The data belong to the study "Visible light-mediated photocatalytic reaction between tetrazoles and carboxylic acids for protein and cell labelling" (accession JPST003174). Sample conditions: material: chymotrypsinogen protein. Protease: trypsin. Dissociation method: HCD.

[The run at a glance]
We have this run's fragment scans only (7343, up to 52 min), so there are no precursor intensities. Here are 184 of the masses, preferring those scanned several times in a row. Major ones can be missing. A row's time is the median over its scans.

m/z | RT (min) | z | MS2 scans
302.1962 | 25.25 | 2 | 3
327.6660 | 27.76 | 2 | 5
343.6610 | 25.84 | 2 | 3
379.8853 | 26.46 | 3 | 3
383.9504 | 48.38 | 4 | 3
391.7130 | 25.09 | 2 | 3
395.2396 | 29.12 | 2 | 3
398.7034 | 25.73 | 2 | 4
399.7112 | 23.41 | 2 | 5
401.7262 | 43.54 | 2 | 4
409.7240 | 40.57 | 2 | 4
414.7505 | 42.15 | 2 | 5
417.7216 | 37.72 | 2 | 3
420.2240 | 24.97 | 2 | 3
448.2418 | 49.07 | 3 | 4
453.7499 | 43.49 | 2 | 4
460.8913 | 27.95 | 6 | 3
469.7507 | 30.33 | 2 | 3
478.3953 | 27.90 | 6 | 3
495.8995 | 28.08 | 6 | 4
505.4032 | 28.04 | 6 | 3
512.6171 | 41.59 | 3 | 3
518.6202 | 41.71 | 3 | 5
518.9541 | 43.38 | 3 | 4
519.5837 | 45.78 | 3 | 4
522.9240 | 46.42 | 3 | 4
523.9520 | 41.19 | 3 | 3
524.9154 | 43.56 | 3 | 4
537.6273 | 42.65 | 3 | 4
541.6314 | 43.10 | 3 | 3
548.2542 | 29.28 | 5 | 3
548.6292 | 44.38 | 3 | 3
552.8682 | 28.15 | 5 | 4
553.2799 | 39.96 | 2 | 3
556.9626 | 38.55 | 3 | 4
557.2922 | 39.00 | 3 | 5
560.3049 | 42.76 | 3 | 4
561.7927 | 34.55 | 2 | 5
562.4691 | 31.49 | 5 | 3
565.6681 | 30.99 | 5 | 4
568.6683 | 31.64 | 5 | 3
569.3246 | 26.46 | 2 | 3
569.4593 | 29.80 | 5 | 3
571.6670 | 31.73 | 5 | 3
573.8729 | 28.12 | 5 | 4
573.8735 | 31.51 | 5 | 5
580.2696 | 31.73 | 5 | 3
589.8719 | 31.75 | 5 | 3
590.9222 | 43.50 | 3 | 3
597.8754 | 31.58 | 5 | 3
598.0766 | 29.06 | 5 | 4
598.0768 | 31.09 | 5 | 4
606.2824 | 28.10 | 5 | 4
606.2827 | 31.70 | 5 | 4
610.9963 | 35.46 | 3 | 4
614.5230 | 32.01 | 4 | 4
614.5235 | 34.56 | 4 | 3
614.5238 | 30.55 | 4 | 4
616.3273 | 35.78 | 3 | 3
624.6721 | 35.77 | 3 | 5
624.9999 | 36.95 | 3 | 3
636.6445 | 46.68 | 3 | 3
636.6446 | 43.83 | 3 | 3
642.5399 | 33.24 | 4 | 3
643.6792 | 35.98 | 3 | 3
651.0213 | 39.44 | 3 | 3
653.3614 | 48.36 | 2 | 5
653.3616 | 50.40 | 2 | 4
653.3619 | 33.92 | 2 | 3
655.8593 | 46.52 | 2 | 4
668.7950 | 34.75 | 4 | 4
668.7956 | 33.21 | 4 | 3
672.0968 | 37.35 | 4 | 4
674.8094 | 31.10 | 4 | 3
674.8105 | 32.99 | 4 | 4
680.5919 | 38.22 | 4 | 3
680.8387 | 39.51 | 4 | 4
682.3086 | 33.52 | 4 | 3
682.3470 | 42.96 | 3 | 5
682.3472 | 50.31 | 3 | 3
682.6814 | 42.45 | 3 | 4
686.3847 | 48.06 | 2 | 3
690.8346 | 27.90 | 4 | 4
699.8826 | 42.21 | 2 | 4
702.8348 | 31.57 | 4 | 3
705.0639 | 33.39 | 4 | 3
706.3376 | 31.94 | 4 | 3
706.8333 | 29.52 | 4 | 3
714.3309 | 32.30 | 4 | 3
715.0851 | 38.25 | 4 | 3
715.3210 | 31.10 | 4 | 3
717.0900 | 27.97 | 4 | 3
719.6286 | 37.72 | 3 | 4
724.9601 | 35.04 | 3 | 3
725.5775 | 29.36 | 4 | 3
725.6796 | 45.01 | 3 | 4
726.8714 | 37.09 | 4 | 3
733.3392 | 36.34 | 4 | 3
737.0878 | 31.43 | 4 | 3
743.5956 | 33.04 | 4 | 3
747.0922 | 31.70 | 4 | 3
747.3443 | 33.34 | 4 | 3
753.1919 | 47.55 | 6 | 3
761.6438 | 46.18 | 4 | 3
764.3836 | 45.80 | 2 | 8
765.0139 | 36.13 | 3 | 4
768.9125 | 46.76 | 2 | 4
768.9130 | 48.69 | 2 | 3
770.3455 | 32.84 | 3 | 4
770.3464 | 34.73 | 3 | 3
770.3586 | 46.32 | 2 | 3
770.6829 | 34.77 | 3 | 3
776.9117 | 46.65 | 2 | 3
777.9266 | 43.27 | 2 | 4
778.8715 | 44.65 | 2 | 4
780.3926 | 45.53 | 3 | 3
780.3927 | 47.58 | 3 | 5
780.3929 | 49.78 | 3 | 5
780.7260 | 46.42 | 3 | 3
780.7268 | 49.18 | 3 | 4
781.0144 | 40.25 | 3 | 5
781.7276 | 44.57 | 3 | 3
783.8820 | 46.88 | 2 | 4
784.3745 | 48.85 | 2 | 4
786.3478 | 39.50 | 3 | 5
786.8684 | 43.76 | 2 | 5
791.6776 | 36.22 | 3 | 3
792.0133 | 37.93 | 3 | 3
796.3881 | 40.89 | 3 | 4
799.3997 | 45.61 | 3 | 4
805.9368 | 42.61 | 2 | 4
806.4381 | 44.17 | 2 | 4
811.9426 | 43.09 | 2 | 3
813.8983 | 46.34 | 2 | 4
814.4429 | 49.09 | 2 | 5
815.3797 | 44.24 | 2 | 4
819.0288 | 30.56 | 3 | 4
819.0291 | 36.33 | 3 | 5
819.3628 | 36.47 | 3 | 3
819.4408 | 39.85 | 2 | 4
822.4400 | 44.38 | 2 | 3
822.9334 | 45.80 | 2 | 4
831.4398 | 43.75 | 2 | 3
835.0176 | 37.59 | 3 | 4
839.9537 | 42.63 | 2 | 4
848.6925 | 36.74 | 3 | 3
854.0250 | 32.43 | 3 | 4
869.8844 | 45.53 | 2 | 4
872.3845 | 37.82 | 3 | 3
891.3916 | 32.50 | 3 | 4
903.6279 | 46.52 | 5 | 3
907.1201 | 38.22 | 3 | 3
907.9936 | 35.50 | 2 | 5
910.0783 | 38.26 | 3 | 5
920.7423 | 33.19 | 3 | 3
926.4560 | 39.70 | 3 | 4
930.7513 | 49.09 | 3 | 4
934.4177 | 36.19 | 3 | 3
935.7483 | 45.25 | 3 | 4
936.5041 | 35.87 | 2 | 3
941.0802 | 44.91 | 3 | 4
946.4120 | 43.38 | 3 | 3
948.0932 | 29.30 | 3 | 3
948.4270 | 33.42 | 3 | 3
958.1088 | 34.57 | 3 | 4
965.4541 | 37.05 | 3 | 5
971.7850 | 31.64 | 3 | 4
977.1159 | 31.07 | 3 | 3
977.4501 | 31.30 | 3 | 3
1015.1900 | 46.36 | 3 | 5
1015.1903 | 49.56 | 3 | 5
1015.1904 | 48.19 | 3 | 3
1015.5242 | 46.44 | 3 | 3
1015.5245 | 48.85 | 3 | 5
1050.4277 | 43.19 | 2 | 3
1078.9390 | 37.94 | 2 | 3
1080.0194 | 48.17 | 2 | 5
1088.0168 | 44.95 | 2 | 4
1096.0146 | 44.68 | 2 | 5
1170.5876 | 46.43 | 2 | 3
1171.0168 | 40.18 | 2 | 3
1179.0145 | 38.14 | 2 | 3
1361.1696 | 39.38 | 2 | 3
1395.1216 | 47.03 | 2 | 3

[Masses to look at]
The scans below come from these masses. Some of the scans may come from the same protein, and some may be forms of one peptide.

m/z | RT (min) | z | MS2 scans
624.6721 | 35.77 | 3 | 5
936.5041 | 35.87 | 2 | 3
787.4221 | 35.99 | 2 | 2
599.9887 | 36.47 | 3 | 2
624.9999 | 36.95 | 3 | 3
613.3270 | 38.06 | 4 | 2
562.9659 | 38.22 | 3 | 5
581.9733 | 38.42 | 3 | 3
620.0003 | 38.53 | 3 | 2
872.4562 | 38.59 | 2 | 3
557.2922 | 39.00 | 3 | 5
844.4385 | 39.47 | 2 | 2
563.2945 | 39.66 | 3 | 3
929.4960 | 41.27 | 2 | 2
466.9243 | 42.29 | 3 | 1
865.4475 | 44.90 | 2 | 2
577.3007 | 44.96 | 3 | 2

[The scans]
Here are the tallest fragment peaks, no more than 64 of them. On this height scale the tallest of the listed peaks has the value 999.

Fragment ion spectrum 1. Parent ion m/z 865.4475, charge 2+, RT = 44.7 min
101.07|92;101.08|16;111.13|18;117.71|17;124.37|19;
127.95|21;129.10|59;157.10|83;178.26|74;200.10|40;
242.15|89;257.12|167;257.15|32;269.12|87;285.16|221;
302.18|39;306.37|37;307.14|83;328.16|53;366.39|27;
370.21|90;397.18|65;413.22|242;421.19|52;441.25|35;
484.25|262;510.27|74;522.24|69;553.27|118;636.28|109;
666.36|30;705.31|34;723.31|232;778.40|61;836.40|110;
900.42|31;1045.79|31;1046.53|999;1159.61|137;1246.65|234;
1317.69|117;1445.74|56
Possible identities:
* (carb)-LQQASLPLLSNTNC(cam)K (prob. 85%)
Identified fragments: Q immonium = 101.07, a1 = 129.10, b1 = 157.10, internal QA = 200.10, internal QQ = 257.12, b2 = 285.16, y2 = 307.14, b3 = 413.22, y3 = 421.19, b4 = 484.25, y4 = 522.24, b5-H2O = 553.27, y5 = 636.28, b6-H2O = 666.36, y6 = 723.31, y14-H2O²⁺ = 778.40, y7 = 836.40, y9 = 1046.53, y10 = 1159.61, y11 = 1246.65, y12 = 1317.69, y13 = 1445.74

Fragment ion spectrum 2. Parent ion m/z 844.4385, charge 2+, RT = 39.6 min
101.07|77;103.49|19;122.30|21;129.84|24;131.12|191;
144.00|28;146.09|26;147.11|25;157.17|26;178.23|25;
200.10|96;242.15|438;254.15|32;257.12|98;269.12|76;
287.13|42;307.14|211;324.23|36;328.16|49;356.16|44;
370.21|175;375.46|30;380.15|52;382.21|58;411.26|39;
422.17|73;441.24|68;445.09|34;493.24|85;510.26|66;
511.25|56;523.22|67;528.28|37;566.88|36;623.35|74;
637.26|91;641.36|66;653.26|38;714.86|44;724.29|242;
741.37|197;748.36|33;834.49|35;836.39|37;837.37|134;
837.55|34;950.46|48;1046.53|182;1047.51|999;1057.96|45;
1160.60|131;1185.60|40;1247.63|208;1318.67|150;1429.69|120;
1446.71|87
Possible identities:
* LQQASLPLLSNTN(deam)C(cam)K (prob. 99%)
Identified fragments: Q immonium = 101.07, y1 = 147.11, internal QA = 200.10, b2 = 242.15, internal QQ = 257.12, internal QAS-H2O = 269.12, internal QAS = 287.13, y2 = 307.14, internal LPL = 324.23, internal QQA = 328.16, b3 = 370.21, internal SLPL = 411.26, y3 = 422.17, b4 = 441.24, b5-H2O = 510.26, b5-NH3 = 511.25, y4 = 523.22, b5 = 528.28, b6-H2O = 623.35, y5 = 637.26, b6 = 641.36, y13-H2O²⁺ = 714.86, y6 = 724.29, y7 = 837.37, y8 = 950.46, y9 = 1047.51, y10 = 1160.60, y11 = 1247.63, y12 = 1318.67, y13-NH3 = 1429.69, y13 = 1446.71

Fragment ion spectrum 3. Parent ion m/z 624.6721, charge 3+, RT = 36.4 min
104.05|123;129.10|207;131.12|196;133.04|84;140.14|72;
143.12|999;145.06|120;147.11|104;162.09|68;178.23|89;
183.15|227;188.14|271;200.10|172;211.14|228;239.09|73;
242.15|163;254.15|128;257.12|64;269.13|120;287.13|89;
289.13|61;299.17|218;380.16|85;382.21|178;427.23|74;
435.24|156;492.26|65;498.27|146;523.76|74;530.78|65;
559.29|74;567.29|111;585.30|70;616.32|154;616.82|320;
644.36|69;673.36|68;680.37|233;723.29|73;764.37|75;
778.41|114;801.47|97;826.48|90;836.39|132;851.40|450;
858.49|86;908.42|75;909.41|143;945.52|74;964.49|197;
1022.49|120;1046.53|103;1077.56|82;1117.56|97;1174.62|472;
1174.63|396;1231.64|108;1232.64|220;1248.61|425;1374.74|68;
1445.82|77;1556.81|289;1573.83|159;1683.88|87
Possible identities:
* (cam)-LQQASLPLLSNTNC(cam)KK (prob. 70%)
Identified fragments: y1-H2O = 129.10, C(cam) immonium = 133.04, a1 = 143.12, y1 = 147.11, internal LP-CO = 183.15, internal QA = 200.10, internal LP = 211.14, internal QQ = 257.12, internal QAS-H2O = 269.13, internal QAS = 287.13, internal C(cam)K = 289.13, b2 = 299.17, b3 = 427.23, y3 = 435.24, b4 = 498.27, y9-NH3²⁺ = 530.78, b5-H2O = 567.29, b5 = 585.30, y11²⁺ = 644.36, b6-H2O = 680.37, y6 = 764.37, b7-NH3 = 778.41, y7 = 851.40, y8 = 964.49, y10 = 1174.63, y12 = 1374.74, y14-NH3 = 1556.81, y14 = 1573.83, y15-H2O = 1683.88

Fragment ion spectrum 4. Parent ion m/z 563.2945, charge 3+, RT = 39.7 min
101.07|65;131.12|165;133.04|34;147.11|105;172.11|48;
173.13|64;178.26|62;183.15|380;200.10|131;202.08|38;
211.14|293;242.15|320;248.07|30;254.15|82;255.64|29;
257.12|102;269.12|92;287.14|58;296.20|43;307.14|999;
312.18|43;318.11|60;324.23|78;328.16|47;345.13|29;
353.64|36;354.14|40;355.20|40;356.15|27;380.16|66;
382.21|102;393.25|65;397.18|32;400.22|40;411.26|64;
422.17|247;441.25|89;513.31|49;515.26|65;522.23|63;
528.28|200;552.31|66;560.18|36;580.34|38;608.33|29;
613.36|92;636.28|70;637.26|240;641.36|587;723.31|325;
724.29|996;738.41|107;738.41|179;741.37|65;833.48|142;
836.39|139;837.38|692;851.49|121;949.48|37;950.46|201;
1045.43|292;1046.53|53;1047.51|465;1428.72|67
The same neutral mass as scan 2, in a different charge state and at about the same time. Recurring here: scan 2's y1, y2, y3, y5, y6, y7, y8 and y9.
Possible identities:
* LQQASLPLLSNTN(deam)C(cam)K (prob. 80%)
* LQQASLPLLSN(deam)TNC(cam)K (prob. 20%)
Identified fragments (first sequence): Q immonium = 101.07, C(cam) immonium = 133.04, y1 = 147.11, internal QA-CO = 172.11, internal LP-CO = 183.15, internal QA = 200.10, internal SN = 202.08, internal LP = 211.14, b2 = 242.15, internal QQ = 257.12, internal QAS-H2O = 269.12, internal QAS = 287.14, y2 = 307.14, internal LPL = 324.23, internal QQA = 328.16, y6-H2O²⁺ = 353.64, y6-NH3²⁺ = 354.14, internal QASL = 400.22, internal SLPL = 411.26, y3 = 422.17, b4 = 441.25, y9-H2O²⁺ = 515.26, b5 = 528.28, a6 = 613.36, y5 = 637.26, b6 = 641.36, y6 = 724.29, b7 = 738.41, b8-H2O = 833.48, y7 = 837.38, b8 = 851.49, y8 = 950.46, y9 = 1047.51, y13-H2O = 1428.72

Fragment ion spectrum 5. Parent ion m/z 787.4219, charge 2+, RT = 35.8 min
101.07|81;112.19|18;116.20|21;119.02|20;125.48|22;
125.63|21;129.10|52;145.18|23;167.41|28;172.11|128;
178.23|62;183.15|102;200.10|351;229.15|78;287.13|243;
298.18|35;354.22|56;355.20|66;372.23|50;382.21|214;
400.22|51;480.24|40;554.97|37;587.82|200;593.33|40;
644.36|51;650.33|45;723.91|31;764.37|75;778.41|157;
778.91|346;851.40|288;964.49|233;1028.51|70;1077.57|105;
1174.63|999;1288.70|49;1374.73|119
Possible identities:
* QASLPLLSNTNC(cam)KK (prob. 99%)
Identified fragments: a1 = 101.07, y1-H2O = 129.10, a2 = 172.11, b2 = 200.10, b3 = 287.13, internal SLP = 298.18, a4 = 372.23, b4-H2O = 382.21, b4 = 400.22, b5-NH3 = 480.24, y10²⁺ = 587.82, b6-NH3 = 593.33, y11²⁺ = 644.36, y5 = 650.33, y6 = 764.37, parent-H2O²⁺ = 778.41, parent-NH3²⁺ = 778.91, y7 = 851.40, y8 = 964.49, y9 = 1077.57, y10 = 1174.63, y12 = 1374.73

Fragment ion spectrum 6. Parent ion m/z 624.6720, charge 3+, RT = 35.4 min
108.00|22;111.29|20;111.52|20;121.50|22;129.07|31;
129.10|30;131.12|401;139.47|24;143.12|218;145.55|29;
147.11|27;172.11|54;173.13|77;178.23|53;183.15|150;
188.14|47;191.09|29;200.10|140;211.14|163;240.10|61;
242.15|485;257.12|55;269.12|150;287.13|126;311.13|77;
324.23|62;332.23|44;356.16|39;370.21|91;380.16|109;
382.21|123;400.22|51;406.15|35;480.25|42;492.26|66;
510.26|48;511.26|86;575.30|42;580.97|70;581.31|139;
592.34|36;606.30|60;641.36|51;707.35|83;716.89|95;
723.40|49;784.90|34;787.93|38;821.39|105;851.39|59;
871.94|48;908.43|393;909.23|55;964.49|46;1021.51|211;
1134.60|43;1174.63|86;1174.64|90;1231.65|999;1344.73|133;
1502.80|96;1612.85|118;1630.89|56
Relative to scan 2, this peptide measures about 184.13 Da heavier. The peaks in common include that scan's b2, b3, b6 and y1. Moved by the same mass: scan 2's y3 to 606.30 (y4 here), y4 to 707.35 (y5 here), y5 to 821.39 (y6 here), y6 to 908.43 (y7 here), y7 to 1021.51 (y8 here).
Possible identities:
* LQQASLPLLSNTNC(cam)K(cam)K (prob. 90%)
Identified fragments: y1-H2O = 129.10, y1 = 147.11, internal QA-CO = 172.11, internal LP-CO = 183.15, internal QA = 200.10, internal LP = 211.14, b2 = 242.15, internal QQ = 257.12, internal QAS-H2O = 269.12, internal QAS = 287.13, internal LPL = 324.23, y2 = 332.23, b3 = 370.21, internal QASL = 400.22, y3 = 492.26, y8²⁺ = 511.26, y4 = 606.30, b6 = 641.36, y5 = 707.35, y6 = 821.39, y7 = 908.43, y8 = 1021.51, y9 = 1134.60, y10 = 1231.65, y11 = 1344.73, y13 = 1502.80, y14-H2O = 1612.85

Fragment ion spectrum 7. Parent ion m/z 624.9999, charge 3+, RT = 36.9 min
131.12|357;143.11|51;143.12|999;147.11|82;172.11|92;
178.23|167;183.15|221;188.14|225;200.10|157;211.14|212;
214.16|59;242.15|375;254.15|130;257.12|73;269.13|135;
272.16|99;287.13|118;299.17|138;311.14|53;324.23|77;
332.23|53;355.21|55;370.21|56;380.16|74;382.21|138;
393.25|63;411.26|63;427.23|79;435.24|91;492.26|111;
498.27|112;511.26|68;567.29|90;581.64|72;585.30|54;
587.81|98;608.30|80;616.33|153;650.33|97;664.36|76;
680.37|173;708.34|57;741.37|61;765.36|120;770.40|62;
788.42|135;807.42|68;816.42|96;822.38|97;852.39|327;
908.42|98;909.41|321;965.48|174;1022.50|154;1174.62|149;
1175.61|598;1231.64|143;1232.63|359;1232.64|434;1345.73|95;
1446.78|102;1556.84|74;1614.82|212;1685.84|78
Possible identities:
* LQQASLPLLSNTNC(cam)K(cm)K (prob. 35%)
Identified fragments: y1 = 147.11, a2 = 214.16, b2 = 242.15, internal ASL-H2O = 254.15, internal QAS-H2O = 269.13, internal ASL = 272.16, internal QAS = 287.13, internal LPL = 324.23, b3 = 370.21, internal SLPL = 411.26, b5-NH3 = 511.26, y10-NH3²⁺ = 608.30, y11-H2O²⁺ = 664.36, y5 = 708.34, y14-H2O²⁺ = 807.42, y14²⁺ = 816.42, y6 = 822.38, y7 = 909.41, y8 = 1022.50, y10 = 1232.63, y14-NH3 = 1614.82

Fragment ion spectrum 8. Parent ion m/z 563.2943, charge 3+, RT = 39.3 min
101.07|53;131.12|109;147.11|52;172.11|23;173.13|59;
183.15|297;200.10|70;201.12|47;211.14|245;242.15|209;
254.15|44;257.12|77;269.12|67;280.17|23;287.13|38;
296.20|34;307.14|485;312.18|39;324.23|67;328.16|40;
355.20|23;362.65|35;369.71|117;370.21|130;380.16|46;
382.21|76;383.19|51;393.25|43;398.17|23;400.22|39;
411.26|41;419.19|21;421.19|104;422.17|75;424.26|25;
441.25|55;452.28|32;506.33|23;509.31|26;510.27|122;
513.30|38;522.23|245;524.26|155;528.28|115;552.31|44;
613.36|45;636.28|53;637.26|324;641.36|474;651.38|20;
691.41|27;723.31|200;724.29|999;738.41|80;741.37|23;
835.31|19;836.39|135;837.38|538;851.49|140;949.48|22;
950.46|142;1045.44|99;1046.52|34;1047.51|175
Same neutral mass as scan 2, in a different charge state and at about the same time. A modification may sit on another residue here, which would move the fragments between the two sites. Shared peaks include scan 2's b6, y1, y2, y5, y6, y7, y8 and y9.
Possible identities:
* LQQASLPLLSN(deam)TNC(cam)K (prob. 95%)
Identified fragments: Q immonium = 101.07, y1 = 147.11, internal QA-CO = 172.11, internal SL-CO = 173.13, internal LP-CO = 183.15, internal QA = 200.10, internal SL = 201.12, internal LP = 211.14, b2 = 242.15, internal QQ = 257.12, internal QAS-H2O = 269.12, internal QAS = 287.13, y2 = 307.14, internal LPL = 324.23, internal QQA = 328.16, y6²⁺ = 362.65, b3 = 370.21, internal QASL = 400.22, internal SLPL = 411.26, y7²⁺ = 419.19, y3 = 421.19, b4 = 441.25, b5-H2O = 510.27, y4 = 522.23, y9²⁺ = 524.26, b5 = 528.28, a6 = 613.36, y5 = 637.26, b6 = 641.36, y6 = 724.29, b7 = 738.41, y7 = 837.38, b8 = 851.49, y8 = 950.46, y9 = 1047.51

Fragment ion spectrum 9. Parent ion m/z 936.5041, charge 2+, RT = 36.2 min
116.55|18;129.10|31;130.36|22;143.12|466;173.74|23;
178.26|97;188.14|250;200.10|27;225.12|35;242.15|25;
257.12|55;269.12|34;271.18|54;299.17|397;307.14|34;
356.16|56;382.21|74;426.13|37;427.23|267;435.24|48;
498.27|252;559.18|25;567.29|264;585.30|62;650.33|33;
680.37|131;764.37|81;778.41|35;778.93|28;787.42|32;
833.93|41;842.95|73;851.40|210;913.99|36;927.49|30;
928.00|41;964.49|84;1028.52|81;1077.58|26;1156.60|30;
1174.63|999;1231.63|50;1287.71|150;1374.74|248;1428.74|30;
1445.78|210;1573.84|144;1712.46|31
Compared with scan 5, the neutral mass is about 298.16 Da heavier. Shared peaks include that scan's y5, y6, y7, y8, y9, y10 and y12. Moved by the same mass: scan 5's b2 to 498.27 (b4 here), b3 to 585.30 (b5 here).
Possible identities:
* (cam)-LQQASLPLLSNTNC(cam)KK (prob. 65%)
Identified fragments: y1-H2O = 129.10, a1 = 143.12, internal QA = 200.10, internal QQ = 257.12, a2 = 271.18, b2 = 299.17, b3 = 427.23, y3 = 435.24, b4 = 498.27, b5-H2O = 567.29, b5 = 585.30, y5 = 650.33, b6-H2O = 680.37, y6 = 764.37, b7-NH3 = 778.41, y14²⁺ = 787.42, y7 = 851.40, parent-H2O²⁺ = 927.49, parent-H2O²⁺ iso1 = 928.00, y8 = 964.49, y9 = 1077.58, y10-H2O = 1156.60, y10 = 1174.63, y11 = 1287.71, y12 = 1374.74, y13 = 1445.78, y14 = 1573.84

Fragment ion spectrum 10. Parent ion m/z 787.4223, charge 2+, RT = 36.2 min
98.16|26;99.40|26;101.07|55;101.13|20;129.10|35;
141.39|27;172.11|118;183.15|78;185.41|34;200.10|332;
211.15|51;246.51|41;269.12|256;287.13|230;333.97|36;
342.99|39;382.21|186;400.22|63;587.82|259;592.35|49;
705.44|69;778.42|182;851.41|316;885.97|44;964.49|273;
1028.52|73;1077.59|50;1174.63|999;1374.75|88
The same precursor as scan 5 and at about the same time. Recurring here: that scan's b2, b3, b4, y7, y8, y10, y10²⁺ and y12.
Possible identities:
* QASLPLLSNTNC(cam)KK (prob. 90%)
Identified fragments: a1 = 101.07, y1-H2O = 129.10, a2 = 172.11, internal LP-CO = 183.15, b2 = 200.10, internal LP = 211.15, b3-H2O = 269.12, b3 = 287.13, b4-H2O = 382.21, b4 = 400.22, y10²⁺ = 587.82, b6-H2O = 592.35, b7-H2O = 705.44, parent-H2O²⁺ = 778.42, y7 = 851.41, y8 = 964.49, y10 = 1174.63, y12 = 1374.75

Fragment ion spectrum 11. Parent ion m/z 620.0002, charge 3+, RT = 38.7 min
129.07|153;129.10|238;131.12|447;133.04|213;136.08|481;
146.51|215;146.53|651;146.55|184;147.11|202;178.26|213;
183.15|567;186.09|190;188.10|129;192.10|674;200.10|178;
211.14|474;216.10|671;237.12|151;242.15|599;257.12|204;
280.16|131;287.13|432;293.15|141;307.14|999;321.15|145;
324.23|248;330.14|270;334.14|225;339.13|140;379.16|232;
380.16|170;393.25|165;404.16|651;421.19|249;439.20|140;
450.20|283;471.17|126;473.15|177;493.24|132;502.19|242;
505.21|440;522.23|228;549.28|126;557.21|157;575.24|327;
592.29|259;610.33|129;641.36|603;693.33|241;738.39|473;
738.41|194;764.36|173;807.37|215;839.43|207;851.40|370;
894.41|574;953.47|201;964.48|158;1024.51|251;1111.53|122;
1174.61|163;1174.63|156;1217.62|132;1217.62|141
Compared with scan 6, this peptide measures about 14.02 Da lighter. The peaks in common include scan 6's b2, b6 and y1. Moved by the same mass: scan 6's y4 to 592.29, y5 to 693.33, y6 to 807.37, y7 to 894.41, y10 to 1217.62.
Possible identities:
* LQQASLPLLSNTNC(cam)K(carb)K (prob. 85%)
Identified fragments: y1-H2O = 129.10, C(cam) immonium = 133.04, y1 = 147.11, b2 = 242.15, y7-NH3²⁺ = 439.20, y4 = 592.29, b6 = 641.36, y5 = 693.33, b7 = 738.41, y6 = 807.37, y7 = 894.41, y10 = 1217.62

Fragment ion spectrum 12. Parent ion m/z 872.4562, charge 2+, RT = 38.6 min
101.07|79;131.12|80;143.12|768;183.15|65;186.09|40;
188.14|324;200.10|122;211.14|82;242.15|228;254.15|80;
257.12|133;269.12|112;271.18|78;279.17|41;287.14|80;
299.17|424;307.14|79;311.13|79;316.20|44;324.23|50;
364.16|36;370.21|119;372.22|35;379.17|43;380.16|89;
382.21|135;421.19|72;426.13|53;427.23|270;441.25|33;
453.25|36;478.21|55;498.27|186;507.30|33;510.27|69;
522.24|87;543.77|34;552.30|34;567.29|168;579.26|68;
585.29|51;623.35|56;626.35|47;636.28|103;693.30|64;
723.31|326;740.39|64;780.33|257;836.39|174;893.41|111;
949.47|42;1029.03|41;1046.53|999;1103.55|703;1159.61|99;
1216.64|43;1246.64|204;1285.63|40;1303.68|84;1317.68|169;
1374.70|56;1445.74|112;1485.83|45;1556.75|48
Relative to scan 1, the neutral mass is about 14.02 Da heavier. Shared peaks include that scan's y5, y6, y7, y9, y10, y11, y12 and y13. Moved by the same mass: that scan's b2 to 299.17, b3 to 427.23, b4 to 498.27.
Possible identities:
* (cam)-LQQASLPLLSNTNC(cam)K (prob. 75%)
Identified fragments: Q immonium = 101.07, a1 = 143.12, internal LP-CO = 183.15, internal QA = 200.10, internal LP = 211.14, internal QQ = 257.12, internal QAS-H2O = 269.12, a2 = 271.18, internal QAS = 287.14, b2 = 299.17, y2 = 307.14, internal LPL = 324.23, y3 = 421.19, b3 = 427.23, b4 = 498.27, y4 = 522.24, b5-H2O = 567.29, b5 = 585.29, internal PLLSNT = 626.35, y5 = 636.28, y6 = 723.31, y7 = 836.39, y8 = 949.47, y9 = 1046.53, y10 = 1159.61, y11 = 1246.64, y12 = 1317.68, y13 = 1445.74

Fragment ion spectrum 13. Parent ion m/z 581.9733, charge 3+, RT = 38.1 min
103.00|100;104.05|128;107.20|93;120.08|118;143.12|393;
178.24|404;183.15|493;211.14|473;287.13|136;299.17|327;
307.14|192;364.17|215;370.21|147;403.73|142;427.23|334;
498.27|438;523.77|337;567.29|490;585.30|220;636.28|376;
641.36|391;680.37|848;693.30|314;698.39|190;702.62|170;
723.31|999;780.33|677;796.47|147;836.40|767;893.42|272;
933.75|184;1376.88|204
Against scan 1, the neutral mass is about 14.02 Da heavier. Recurring here: scan 1's y2, y5, y6 and y7. Shifted by that mass: that scan's b2 to 299.17, b3 to 427.23, b4 to 498.27.
Possible identities:
* (cam)-LQQASLPLLSNTNC(cam)K (prob. 75%)
Identified fragments: a1 = 143.12, internal LP-CO = 183.15, internal LP = 211.14, b2 = 299.17, y2 = 307.14, b3 = 427.23, b4 = 498.27, y9²⁺ = 523.77, b5-H2O = 567.29, b5 = 585.30, y5 = 636.28, b6-H2O = 680.37, b6 = 698.39, y6 = 723.31, y7 = 836.40

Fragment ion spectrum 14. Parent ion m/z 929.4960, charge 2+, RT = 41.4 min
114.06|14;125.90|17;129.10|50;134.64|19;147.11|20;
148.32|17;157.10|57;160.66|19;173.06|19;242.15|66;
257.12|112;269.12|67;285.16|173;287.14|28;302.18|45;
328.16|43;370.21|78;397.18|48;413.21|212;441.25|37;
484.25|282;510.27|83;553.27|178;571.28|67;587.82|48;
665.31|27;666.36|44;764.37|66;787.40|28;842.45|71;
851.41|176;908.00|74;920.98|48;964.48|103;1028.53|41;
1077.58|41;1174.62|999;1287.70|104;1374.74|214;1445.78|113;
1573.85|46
Against scan 1, the neutral mass is about 128.10 Da heavier. The peaks in common include that scan's b1, b2, b3 and b4. Moved by the same mass: scan 1's y5 to 764.37 (y6 here), y6 to 851.41 (y7 here), y7 to 964.48 (y8 here), y9 to 1174.62 (y10 here), y10 to 1287.70 (y11 here).
Possible identities:
* (carb)-LQQASLPLLSNTNC(cam)KK (prob. 85%)
Identified fragments: a1 = 129.10, y1 = 147.11, b1 = 157.10, internal QQ = 257.12, internal QAS-H2O = 269.12, b2 = 285.16, internal QAS = 287.14, internal QQA = 328.16, b3 = 413.21, b4 = 484.25, b5-H2O = 553.27, b5 = 571.28, y10²⁺ = 587.82, b6-H2O = 666.36, y6 = 764.37, y15-H2O²⁺ = 842.45, y7 = 851.41, parent-NH3²⁺ = 920.98, y8 = 964.48, y9 = 1077.58, y10 = 1174.62, y11 = 1287.70, y12 = 1374.74, y13 = 1445.78, y14 = 1573.85

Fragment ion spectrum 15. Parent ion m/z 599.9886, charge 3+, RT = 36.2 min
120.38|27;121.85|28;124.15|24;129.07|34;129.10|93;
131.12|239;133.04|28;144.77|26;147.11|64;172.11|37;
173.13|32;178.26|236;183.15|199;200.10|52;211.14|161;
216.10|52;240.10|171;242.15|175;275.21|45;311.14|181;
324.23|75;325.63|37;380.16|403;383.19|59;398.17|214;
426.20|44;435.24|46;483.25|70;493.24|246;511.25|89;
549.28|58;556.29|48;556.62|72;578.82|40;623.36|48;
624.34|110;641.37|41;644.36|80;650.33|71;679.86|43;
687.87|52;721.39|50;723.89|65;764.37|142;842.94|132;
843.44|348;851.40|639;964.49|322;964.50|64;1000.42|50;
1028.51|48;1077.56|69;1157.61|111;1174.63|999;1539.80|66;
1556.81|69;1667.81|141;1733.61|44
Relative to scan 14, this peptide measures about 60.03 Da lighter. Recurring here: scan 14's y1, y6, y7, y8, y9 and y10. Shifted by that mass: that scan's b5 to 511.25.
Possible identities:
* LQQ(-nh3)ASLPLLSNTNC(cam)KK (prob. 70%)
Identified fragments: y1-H2O = 129.10, C(cam) immonium = 133.04, y1 = 147.11, internal LP-CO = 183.15, internal LP = 211.14, internal NT = 216.10, internal QQ(-nh3) = 240.10, b2 = 242.15, y2 = 275.21, internal QQ(-nh3)A = 311.14, internal LPL = 324.23, internal Q(-nh3)ASL = 383.19, internal QQ(-nh3)AS = 398.17, y7²⁺ = 426.20, y3 = 435.24, a5 = 483.25, b5-H2O = 493.24, b5 = 511.25, y4 = 549.28, y10-H2O²⁺ = 578.82, b6 = 624.34, y11²⁺ = 644.36, y5 = 650.33, y12²⁺ = 687.87, b7 = 721.39, y6 = 764.37, y15²⁺ = 842.94, y7 = 851.40, y8 = 964.49, y9 = 1077.56, y10 = 1174.63, y14-NH3 = 1539.80, y14 = 1556.81

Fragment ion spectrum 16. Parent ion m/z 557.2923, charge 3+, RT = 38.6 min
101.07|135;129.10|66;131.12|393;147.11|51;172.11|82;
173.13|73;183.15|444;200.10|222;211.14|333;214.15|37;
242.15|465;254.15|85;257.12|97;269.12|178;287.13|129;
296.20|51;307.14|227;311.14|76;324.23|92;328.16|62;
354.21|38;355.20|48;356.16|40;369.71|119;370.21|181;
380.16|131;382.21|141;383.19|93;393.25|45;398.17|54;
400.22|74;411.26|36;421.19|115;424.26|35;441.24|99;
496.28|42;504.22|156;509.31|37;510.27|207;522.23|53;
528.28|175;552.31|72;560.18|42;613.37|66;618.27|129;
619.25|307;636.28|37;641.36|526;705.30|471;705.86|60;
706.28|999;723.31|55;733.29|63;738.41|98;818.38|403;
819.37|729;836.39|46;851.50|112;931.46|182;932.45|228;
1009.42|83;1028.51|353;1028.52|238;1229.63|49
Possible identities: no confident match

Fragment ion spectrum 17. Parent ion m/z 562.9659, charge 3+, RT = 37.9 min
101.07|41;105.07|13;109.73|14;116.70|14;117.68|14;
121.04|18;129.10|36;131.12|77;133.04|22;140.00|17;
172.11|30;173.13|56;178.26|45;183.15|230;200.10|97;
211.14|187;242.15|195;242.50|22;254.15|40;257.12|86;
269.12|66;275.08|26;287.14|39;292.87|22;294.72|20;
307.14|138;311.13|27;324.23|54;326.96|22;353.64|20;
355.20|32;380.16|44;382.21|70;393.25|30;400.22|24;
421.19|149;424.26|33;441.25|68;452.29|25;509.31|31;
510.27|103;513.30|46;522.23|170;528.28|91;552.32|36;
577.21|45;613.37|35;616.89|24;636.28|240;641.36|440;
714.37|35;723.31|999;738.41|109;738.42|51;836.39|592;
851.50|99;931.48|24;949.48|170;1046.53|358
Against scan 8, the neutral mass is about 0.99 Da lighter. Recurring here: that scan's b4, b5, b6, b7, b8, y2, y3 and y4. Shifted by that mass: scan 8's y5 to 636.28, y6 to 723.31, y7 to 836.39, y8 to 949.48, y9 to 1046.53.
Possible identities:
* LQQASLPLLSNTNC(cam)K (prob. 99%)
Identified fragments: Q immonium = 101.07, y1-H2O = 129.10, C(cam) immonium = 133.04, internal QA-CO = 172.11, internal LP-CO = 183.15, internal QA = 200.10, internal LP = 211.14, b2 = 242.15, internal QQ = 257.12, internal QAS-H2O = 269.12, internal NC(cam) = 275.08, internal QAS = 287.14, y2 = 307.14, internal LPL = 324.23, y6-NH3²⁺ = 353.64, internal QASL = 400.22, y3 = 421.19, b4 = 441.25, b5-H2O = 510.27, y4 = 522.23, b5 = 528.28, a6 = 613.37, y5 = 636.28, b6 = 641.36, y13-H2O²⁺ = 714.37, y6 = 723.31, b7 = 738.41, y7 = 836.39, b8 = 851.50, y8 = 949.48, y9 = 1046.53

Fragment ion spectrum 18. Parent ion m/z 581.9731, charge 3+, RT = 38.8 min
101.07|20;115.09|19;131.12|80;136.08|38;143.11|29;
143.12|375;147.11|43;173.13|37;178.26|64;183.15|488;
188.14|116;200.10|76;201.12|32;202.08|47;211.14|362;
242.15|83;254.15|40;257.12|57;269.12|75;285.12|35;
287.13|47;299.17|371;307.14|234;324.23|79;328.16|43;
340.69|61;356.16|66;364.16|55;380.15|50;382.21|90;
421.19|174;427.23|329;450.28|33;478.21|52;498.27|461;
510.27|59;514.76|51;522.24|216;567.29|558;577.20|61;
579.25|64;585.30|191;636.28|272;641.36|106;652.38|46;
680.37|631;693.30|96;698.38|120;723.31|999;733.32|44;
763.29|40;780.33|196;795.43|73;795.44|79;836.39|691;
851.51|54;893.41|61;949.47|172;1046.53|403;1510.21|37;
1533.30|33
Relative to scan 17, this peptide measures about 57.02 Da heavier. Recurring here: scan 17's y2, y3, y4, y5, y6, y7, y8 and y9. Moved by the same mass: scan 17's b2 to 299.17, b4 to 498.27, b5 to 585.30, b6 to 698.38, b7 to 795.44.
Possible identities:
* (cam)-LQQASLPLLSNTNC(cam)K (prob. 75%)
Identified fragments: Q immonium = 101.07, a1 = 143.12, y1 = 147.11, internal SL-CO = 173.13, internal LP-CO = 183.15, internal QA = 200.10, internal SL = 201.12, internal SN = 202.08, internal LP = 211.14, internal QQ = 257.12, internal QAS-H2O = 269.12, internal QAS = 287.13, b2 = 299.17, y2 = 307.14, internal LPL = 324.23, internal QQA = 328.16, y3 = 421.19, b3 = 427.23, b4 = 498.27, y9-H2O²⁺ = 514.76, y4 = 522.24, b5-H2O = 567.29, b5 = 585.30, y5 = 636.28, b6-H2O = 680.37, b6 = 698.38, y6 = 723.31, b7 = 795.44, y7 = 836.39, y8 = 949.47, y9 = 1046.53

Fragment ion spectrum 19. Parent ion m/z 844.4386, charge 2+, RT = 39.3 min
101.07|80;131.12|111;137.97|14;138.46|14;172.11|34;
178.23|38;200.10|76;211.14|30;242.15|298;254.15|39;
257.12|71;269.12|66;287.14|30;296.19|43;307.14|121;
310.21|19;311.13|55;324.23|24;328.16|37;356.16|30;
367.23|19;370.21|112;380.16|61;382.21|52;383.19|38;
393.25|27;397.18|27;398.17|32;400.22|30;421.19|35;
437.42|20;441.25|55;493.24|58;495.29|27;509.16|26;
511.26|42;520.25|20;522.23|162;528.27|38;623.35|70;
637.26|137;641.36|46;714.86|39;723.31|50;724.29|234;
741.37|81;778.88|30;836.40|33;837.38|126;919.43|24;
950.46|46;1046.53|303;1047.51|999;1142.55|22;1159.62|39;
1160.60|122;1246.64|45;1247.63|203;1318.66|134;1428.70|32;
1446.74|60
Same precursor as scan 2 and at about the same time. A modification may sit on another residue here, which would move the fragments between the two sites. Shared peaks include scan 2's y6, y7, y8, y9, y10, y11, y12 and y13.
Possible identities:
* LQQASLPLLSN(deam)TNC(cam)K (prob. 95%)
Identified fragments: Q immonium = 101.07, internal QA-CO = 172.11, internal QA = 200.10, internal LP = 211.14, b2 = 242.15, internal QQ = 257.12, internal QAS-H2O = 269.12, internal QAS = 287.14, y2 = 307.14, internal LPL = 324.23, internal QQA = 328.16, b3 = 370.21, internal QASL = 400.22, y3 = 421.19, b4 = 441.25, b5-NH3 = 511.26, y4 = 522.23, b5 = 528.27, b6-H2O = 623.35, y5 = 637.26, b6 = 641.36, y13-H2O²⁺ = 714.86, y6 = 724.29, y14-H2O²⁺ = 778.88, y7 = 837.38, y8 = 950.46, y9 = 1047.51, y10 = 1160.60, y11 = 1247.63, y12 = 1318.66, y13-H2O = 1428.70, y13 = 1446.74

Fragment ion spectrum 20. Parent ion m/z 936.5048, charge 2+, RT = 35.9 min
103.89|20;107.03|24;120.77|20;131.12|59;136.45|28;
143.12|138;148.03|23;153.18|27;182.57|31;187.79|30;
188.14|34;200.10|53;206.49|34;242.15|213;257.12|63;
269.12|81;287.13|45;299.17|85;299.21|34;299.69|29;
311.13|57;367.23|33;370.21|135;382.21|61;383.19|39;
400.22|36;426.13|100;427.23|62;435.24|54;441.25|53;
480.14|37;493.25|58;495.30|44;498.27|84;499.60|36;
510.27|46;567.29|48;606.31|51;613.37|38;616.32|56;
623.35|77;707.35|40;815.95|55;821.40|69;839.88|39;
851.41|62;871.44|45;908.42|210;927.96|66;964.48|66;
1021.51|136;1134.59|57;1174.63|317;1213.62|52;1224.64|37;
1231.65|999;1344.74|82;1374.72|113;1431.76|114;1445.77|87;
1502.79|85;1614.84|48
The same neutral mass as scan 6, at another charge and at about the same time. Shared peaks include scan 6's y5, y6, y7, y8, y9, y10, y11 and y13.
Possible identities:
* LQQASLPLLSNTNC(cam)K(cam)K (prob. 60%)
Identified fragments: internal QA = 200.10, b2 = 242.15, internal QQ = 257.12, internal QAS-H2O = 269.12, internal QAS = 287.13, b3 = 370.21, internal QASL = 400.22, b4 = 441.25, b5-H2O = 510.27, y4 = 606.31, y10²⁺ = 616.32, b6-H2O = 623.35, y5 = 707.35, y6 = 821.40, y15-NH3²⁺ = 871.44, y7 = 908.42, y8 = 1021.51, y9 = 1134.59, y10-H2O = 1213.62, y10 = 1231.65, y11 = 1344.74, y12 = 1431.76, y13 = 1502.79

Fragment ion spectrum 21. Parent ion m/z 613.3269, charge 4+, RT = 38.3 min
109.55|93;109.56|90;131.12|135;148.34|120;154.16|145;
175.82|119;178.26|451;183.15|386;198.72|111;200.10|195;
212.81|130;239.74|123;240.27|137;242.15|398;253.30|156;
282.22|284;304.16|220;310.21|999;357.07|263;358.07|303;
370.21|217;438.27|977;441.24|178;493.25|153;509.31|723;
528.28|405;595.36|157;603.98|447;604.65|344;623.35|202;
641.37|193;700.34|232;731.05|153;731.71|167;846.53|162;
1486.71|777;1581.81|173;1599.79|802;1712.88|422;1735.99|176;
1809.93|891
Against scan 6, the neutral mass is about 578.28 Da heavier. Shared peaks include that scan's b2, b3 and b6. Shifted by that mass: scan 6's y7 to 1486.71 (y12 here), y8 to 1599.79 (y13 here), y9 to 1712.88 (y14 here), y10 to 1809.93 (y15 here).
Possible identities:
* LQQASLPLLSNTNC(cam)KKYWGTK (prob. 90%)
Identified fragments: internal QA = 200.10, b2 = 242.15, b3 = 370.21, b4 = 441.24, b5 = 528.28, y15³⁺ = 603.98, b6-H2O = 623.35, b6 = 641.37, y11²⁺ = 700.34, y12 = 1486.71, y13 = 1599.79, y14 = 1712.88, y15 = 1809.93

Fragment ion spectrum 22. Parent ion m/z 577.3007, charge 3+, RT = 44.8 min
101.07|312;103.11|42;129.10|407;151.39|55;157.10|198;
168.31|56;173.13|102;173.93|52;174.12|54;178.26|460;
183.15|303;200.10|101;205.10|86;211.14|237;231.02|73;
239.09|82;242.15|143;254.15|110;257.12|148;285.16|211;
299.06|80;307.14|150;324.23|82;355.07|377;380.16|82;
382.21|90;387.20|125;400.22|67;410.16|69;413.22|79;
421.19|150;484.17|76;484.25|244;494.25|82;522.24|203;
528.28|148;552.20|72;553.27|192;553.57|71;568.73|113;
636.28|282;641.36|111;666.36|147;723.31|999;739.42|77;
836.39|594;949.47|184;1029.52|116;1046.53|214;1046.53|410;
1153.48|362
The same neutral mass as scan 1, in a different charge state and at about the same time. Shared peaks include that scan's b4, y2, y3, y4, y5, y6, y7 and y9.
Possible identities:
* (carb)-LQQASLPLLSNTNC(cam)K (prob. 90%)
Identified fragments: Q immonium = 101.07, a1 = 129.10, b1 = 157.10, internal LP-CO = 183.15, internal QA = 200.10, internal LP = 211.14, internal QQ = 257.12, b2 = 285.16, y2 = 307.14, internal LPL = 324.23, internal QASL = 400.22, b3 = 413.22, y3 = 421.19, b4 = 484.25, y4 = 522.24, b5-H2O = 553.27, y5 = 636.28, b6-H2O = 666.36, y6 = 723.31, y7 = 836.39, y8 = 949.47, y9 = 1046.53

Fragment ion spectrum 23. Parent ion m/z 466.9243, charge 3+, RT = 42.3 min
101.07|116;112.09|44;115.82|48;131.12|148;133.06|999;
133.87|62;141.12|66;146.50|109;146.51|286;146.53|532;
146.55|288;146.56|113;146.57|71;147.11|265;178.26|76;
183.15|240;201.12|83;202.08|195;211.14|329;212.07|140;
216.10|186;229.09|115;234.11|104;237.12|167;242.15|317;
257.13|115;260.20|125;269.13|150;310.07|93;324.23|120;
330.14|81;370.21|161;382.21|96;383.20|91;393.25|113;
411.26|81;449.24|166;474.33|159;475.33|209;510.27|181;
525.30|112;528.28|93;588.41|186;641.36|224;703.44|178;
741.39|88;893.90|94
Compared with scan 17, this peptide measures about 288.12 Da lighter. Recurring here: that scan's b2, b5 and b6. Shifted by that mass: that scan's y3 to 133.06 (y1 here), y4 to 234.11 (y2 here).
Possible identities:
* LQQASLPLLSNTN (prob. 99%)
Identified fragments: Q immonium = 101.07, y1 = 133.06, y2-H2O = 216.10, y2 = 234.11, b2 = 242.15, internal LPL = 324.23, y3-H2O = 330.14, b3 = 370.21, internal SLPL = 411.26, b5-H2O = 510.27, b5 = 528.28, b6 = 641.36

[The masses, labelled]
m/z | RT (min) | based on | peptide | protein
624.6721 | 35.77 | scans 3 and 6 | LQQASLPLLSNTNC(cam)K(cam)K | Chymotrypsinogen A (P00766)
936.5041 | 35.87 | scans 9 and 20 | (cam)-LQQASLPLLSNTNC(cam)KK (uncertain) | Chymotrypsinogen A (P00766), if the peptide is right
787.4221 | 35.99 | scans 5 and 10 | QASLPLLSNTNC(cam)KK | Chymotrypsinogen A (P00766)
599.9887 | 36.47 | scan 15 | LQQ(-nh3)ASLPLLSNTNC(cam)KK (uncertain) | Chymotrypsinogen A (P00766), if the peptide is right
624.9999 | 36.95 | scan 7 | LQQASLPLLSNTNC(cam)K(cm)K (only a guess) | Chymotrypsinogen A (P00766), if the peptide is right
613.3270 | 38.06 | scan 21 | LQQASLPLLSNTNC(cam)KKYWGTK | Chymotrypsinogen A (P00766)
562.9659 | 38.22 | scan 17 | LQQASLPLLSNTNC(cam)K | Chymotrypsinogen A (P00766)
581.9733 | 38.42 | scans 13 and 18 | (cam)-LQQASLPLLSNTNC(cam)K (uncertain) | Chymotrypsinogen A (P00766), if the peptide is right
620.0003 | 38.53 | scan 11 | LQQASLPLLSNTNC(cam)K(carb)K | Chymotrypsinogen A (P00766)
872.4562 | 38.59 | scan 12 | (cam)-LQQASLPLLSNTNC(cam)K (uncertain) | Chymotrypsinogen A (P00766), if the peptide is right
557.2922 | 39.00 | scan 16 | unlabelled | -
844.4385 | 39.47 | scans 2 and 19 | LQQASLPLLSNTN(deam)C(cam)K | Chymotrypsinogen A (P00766)
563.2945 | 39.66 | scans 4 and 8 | LQQASLPLLSN(deam)TNC(cam)K | Chymotrypsinogen A (P00766)
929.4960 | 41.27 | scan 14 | (carb)-LQQASLPLLSNTNC(cam)KK | Chymotrypsinogen A (P00766)
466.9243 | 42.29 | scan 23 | LQQASLPLLSNTN | Chymotrypsinogen A (P00766)
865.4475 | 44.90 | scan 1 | (carb)-LQQASLPLLSNTNC(cam)K | Chymotrypsinogen A (P00766)
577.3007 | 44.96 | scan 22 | (carb)-LQQASLPLLSNTNC(cam)K | Chymotrypsinogen A (P00766)

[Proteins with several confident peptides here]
- Scans 1, 2, 4, 5, 6, 8, 10, 11, 14, 17, 19, 21, 22 and 23: 5 peptides of Chymotrypsinogen A (P00766). These scans cover residues 155-175 of its 245 residues. Scans 3, 7, 9, 12, 13, 15, 18 and 20 may belong here too.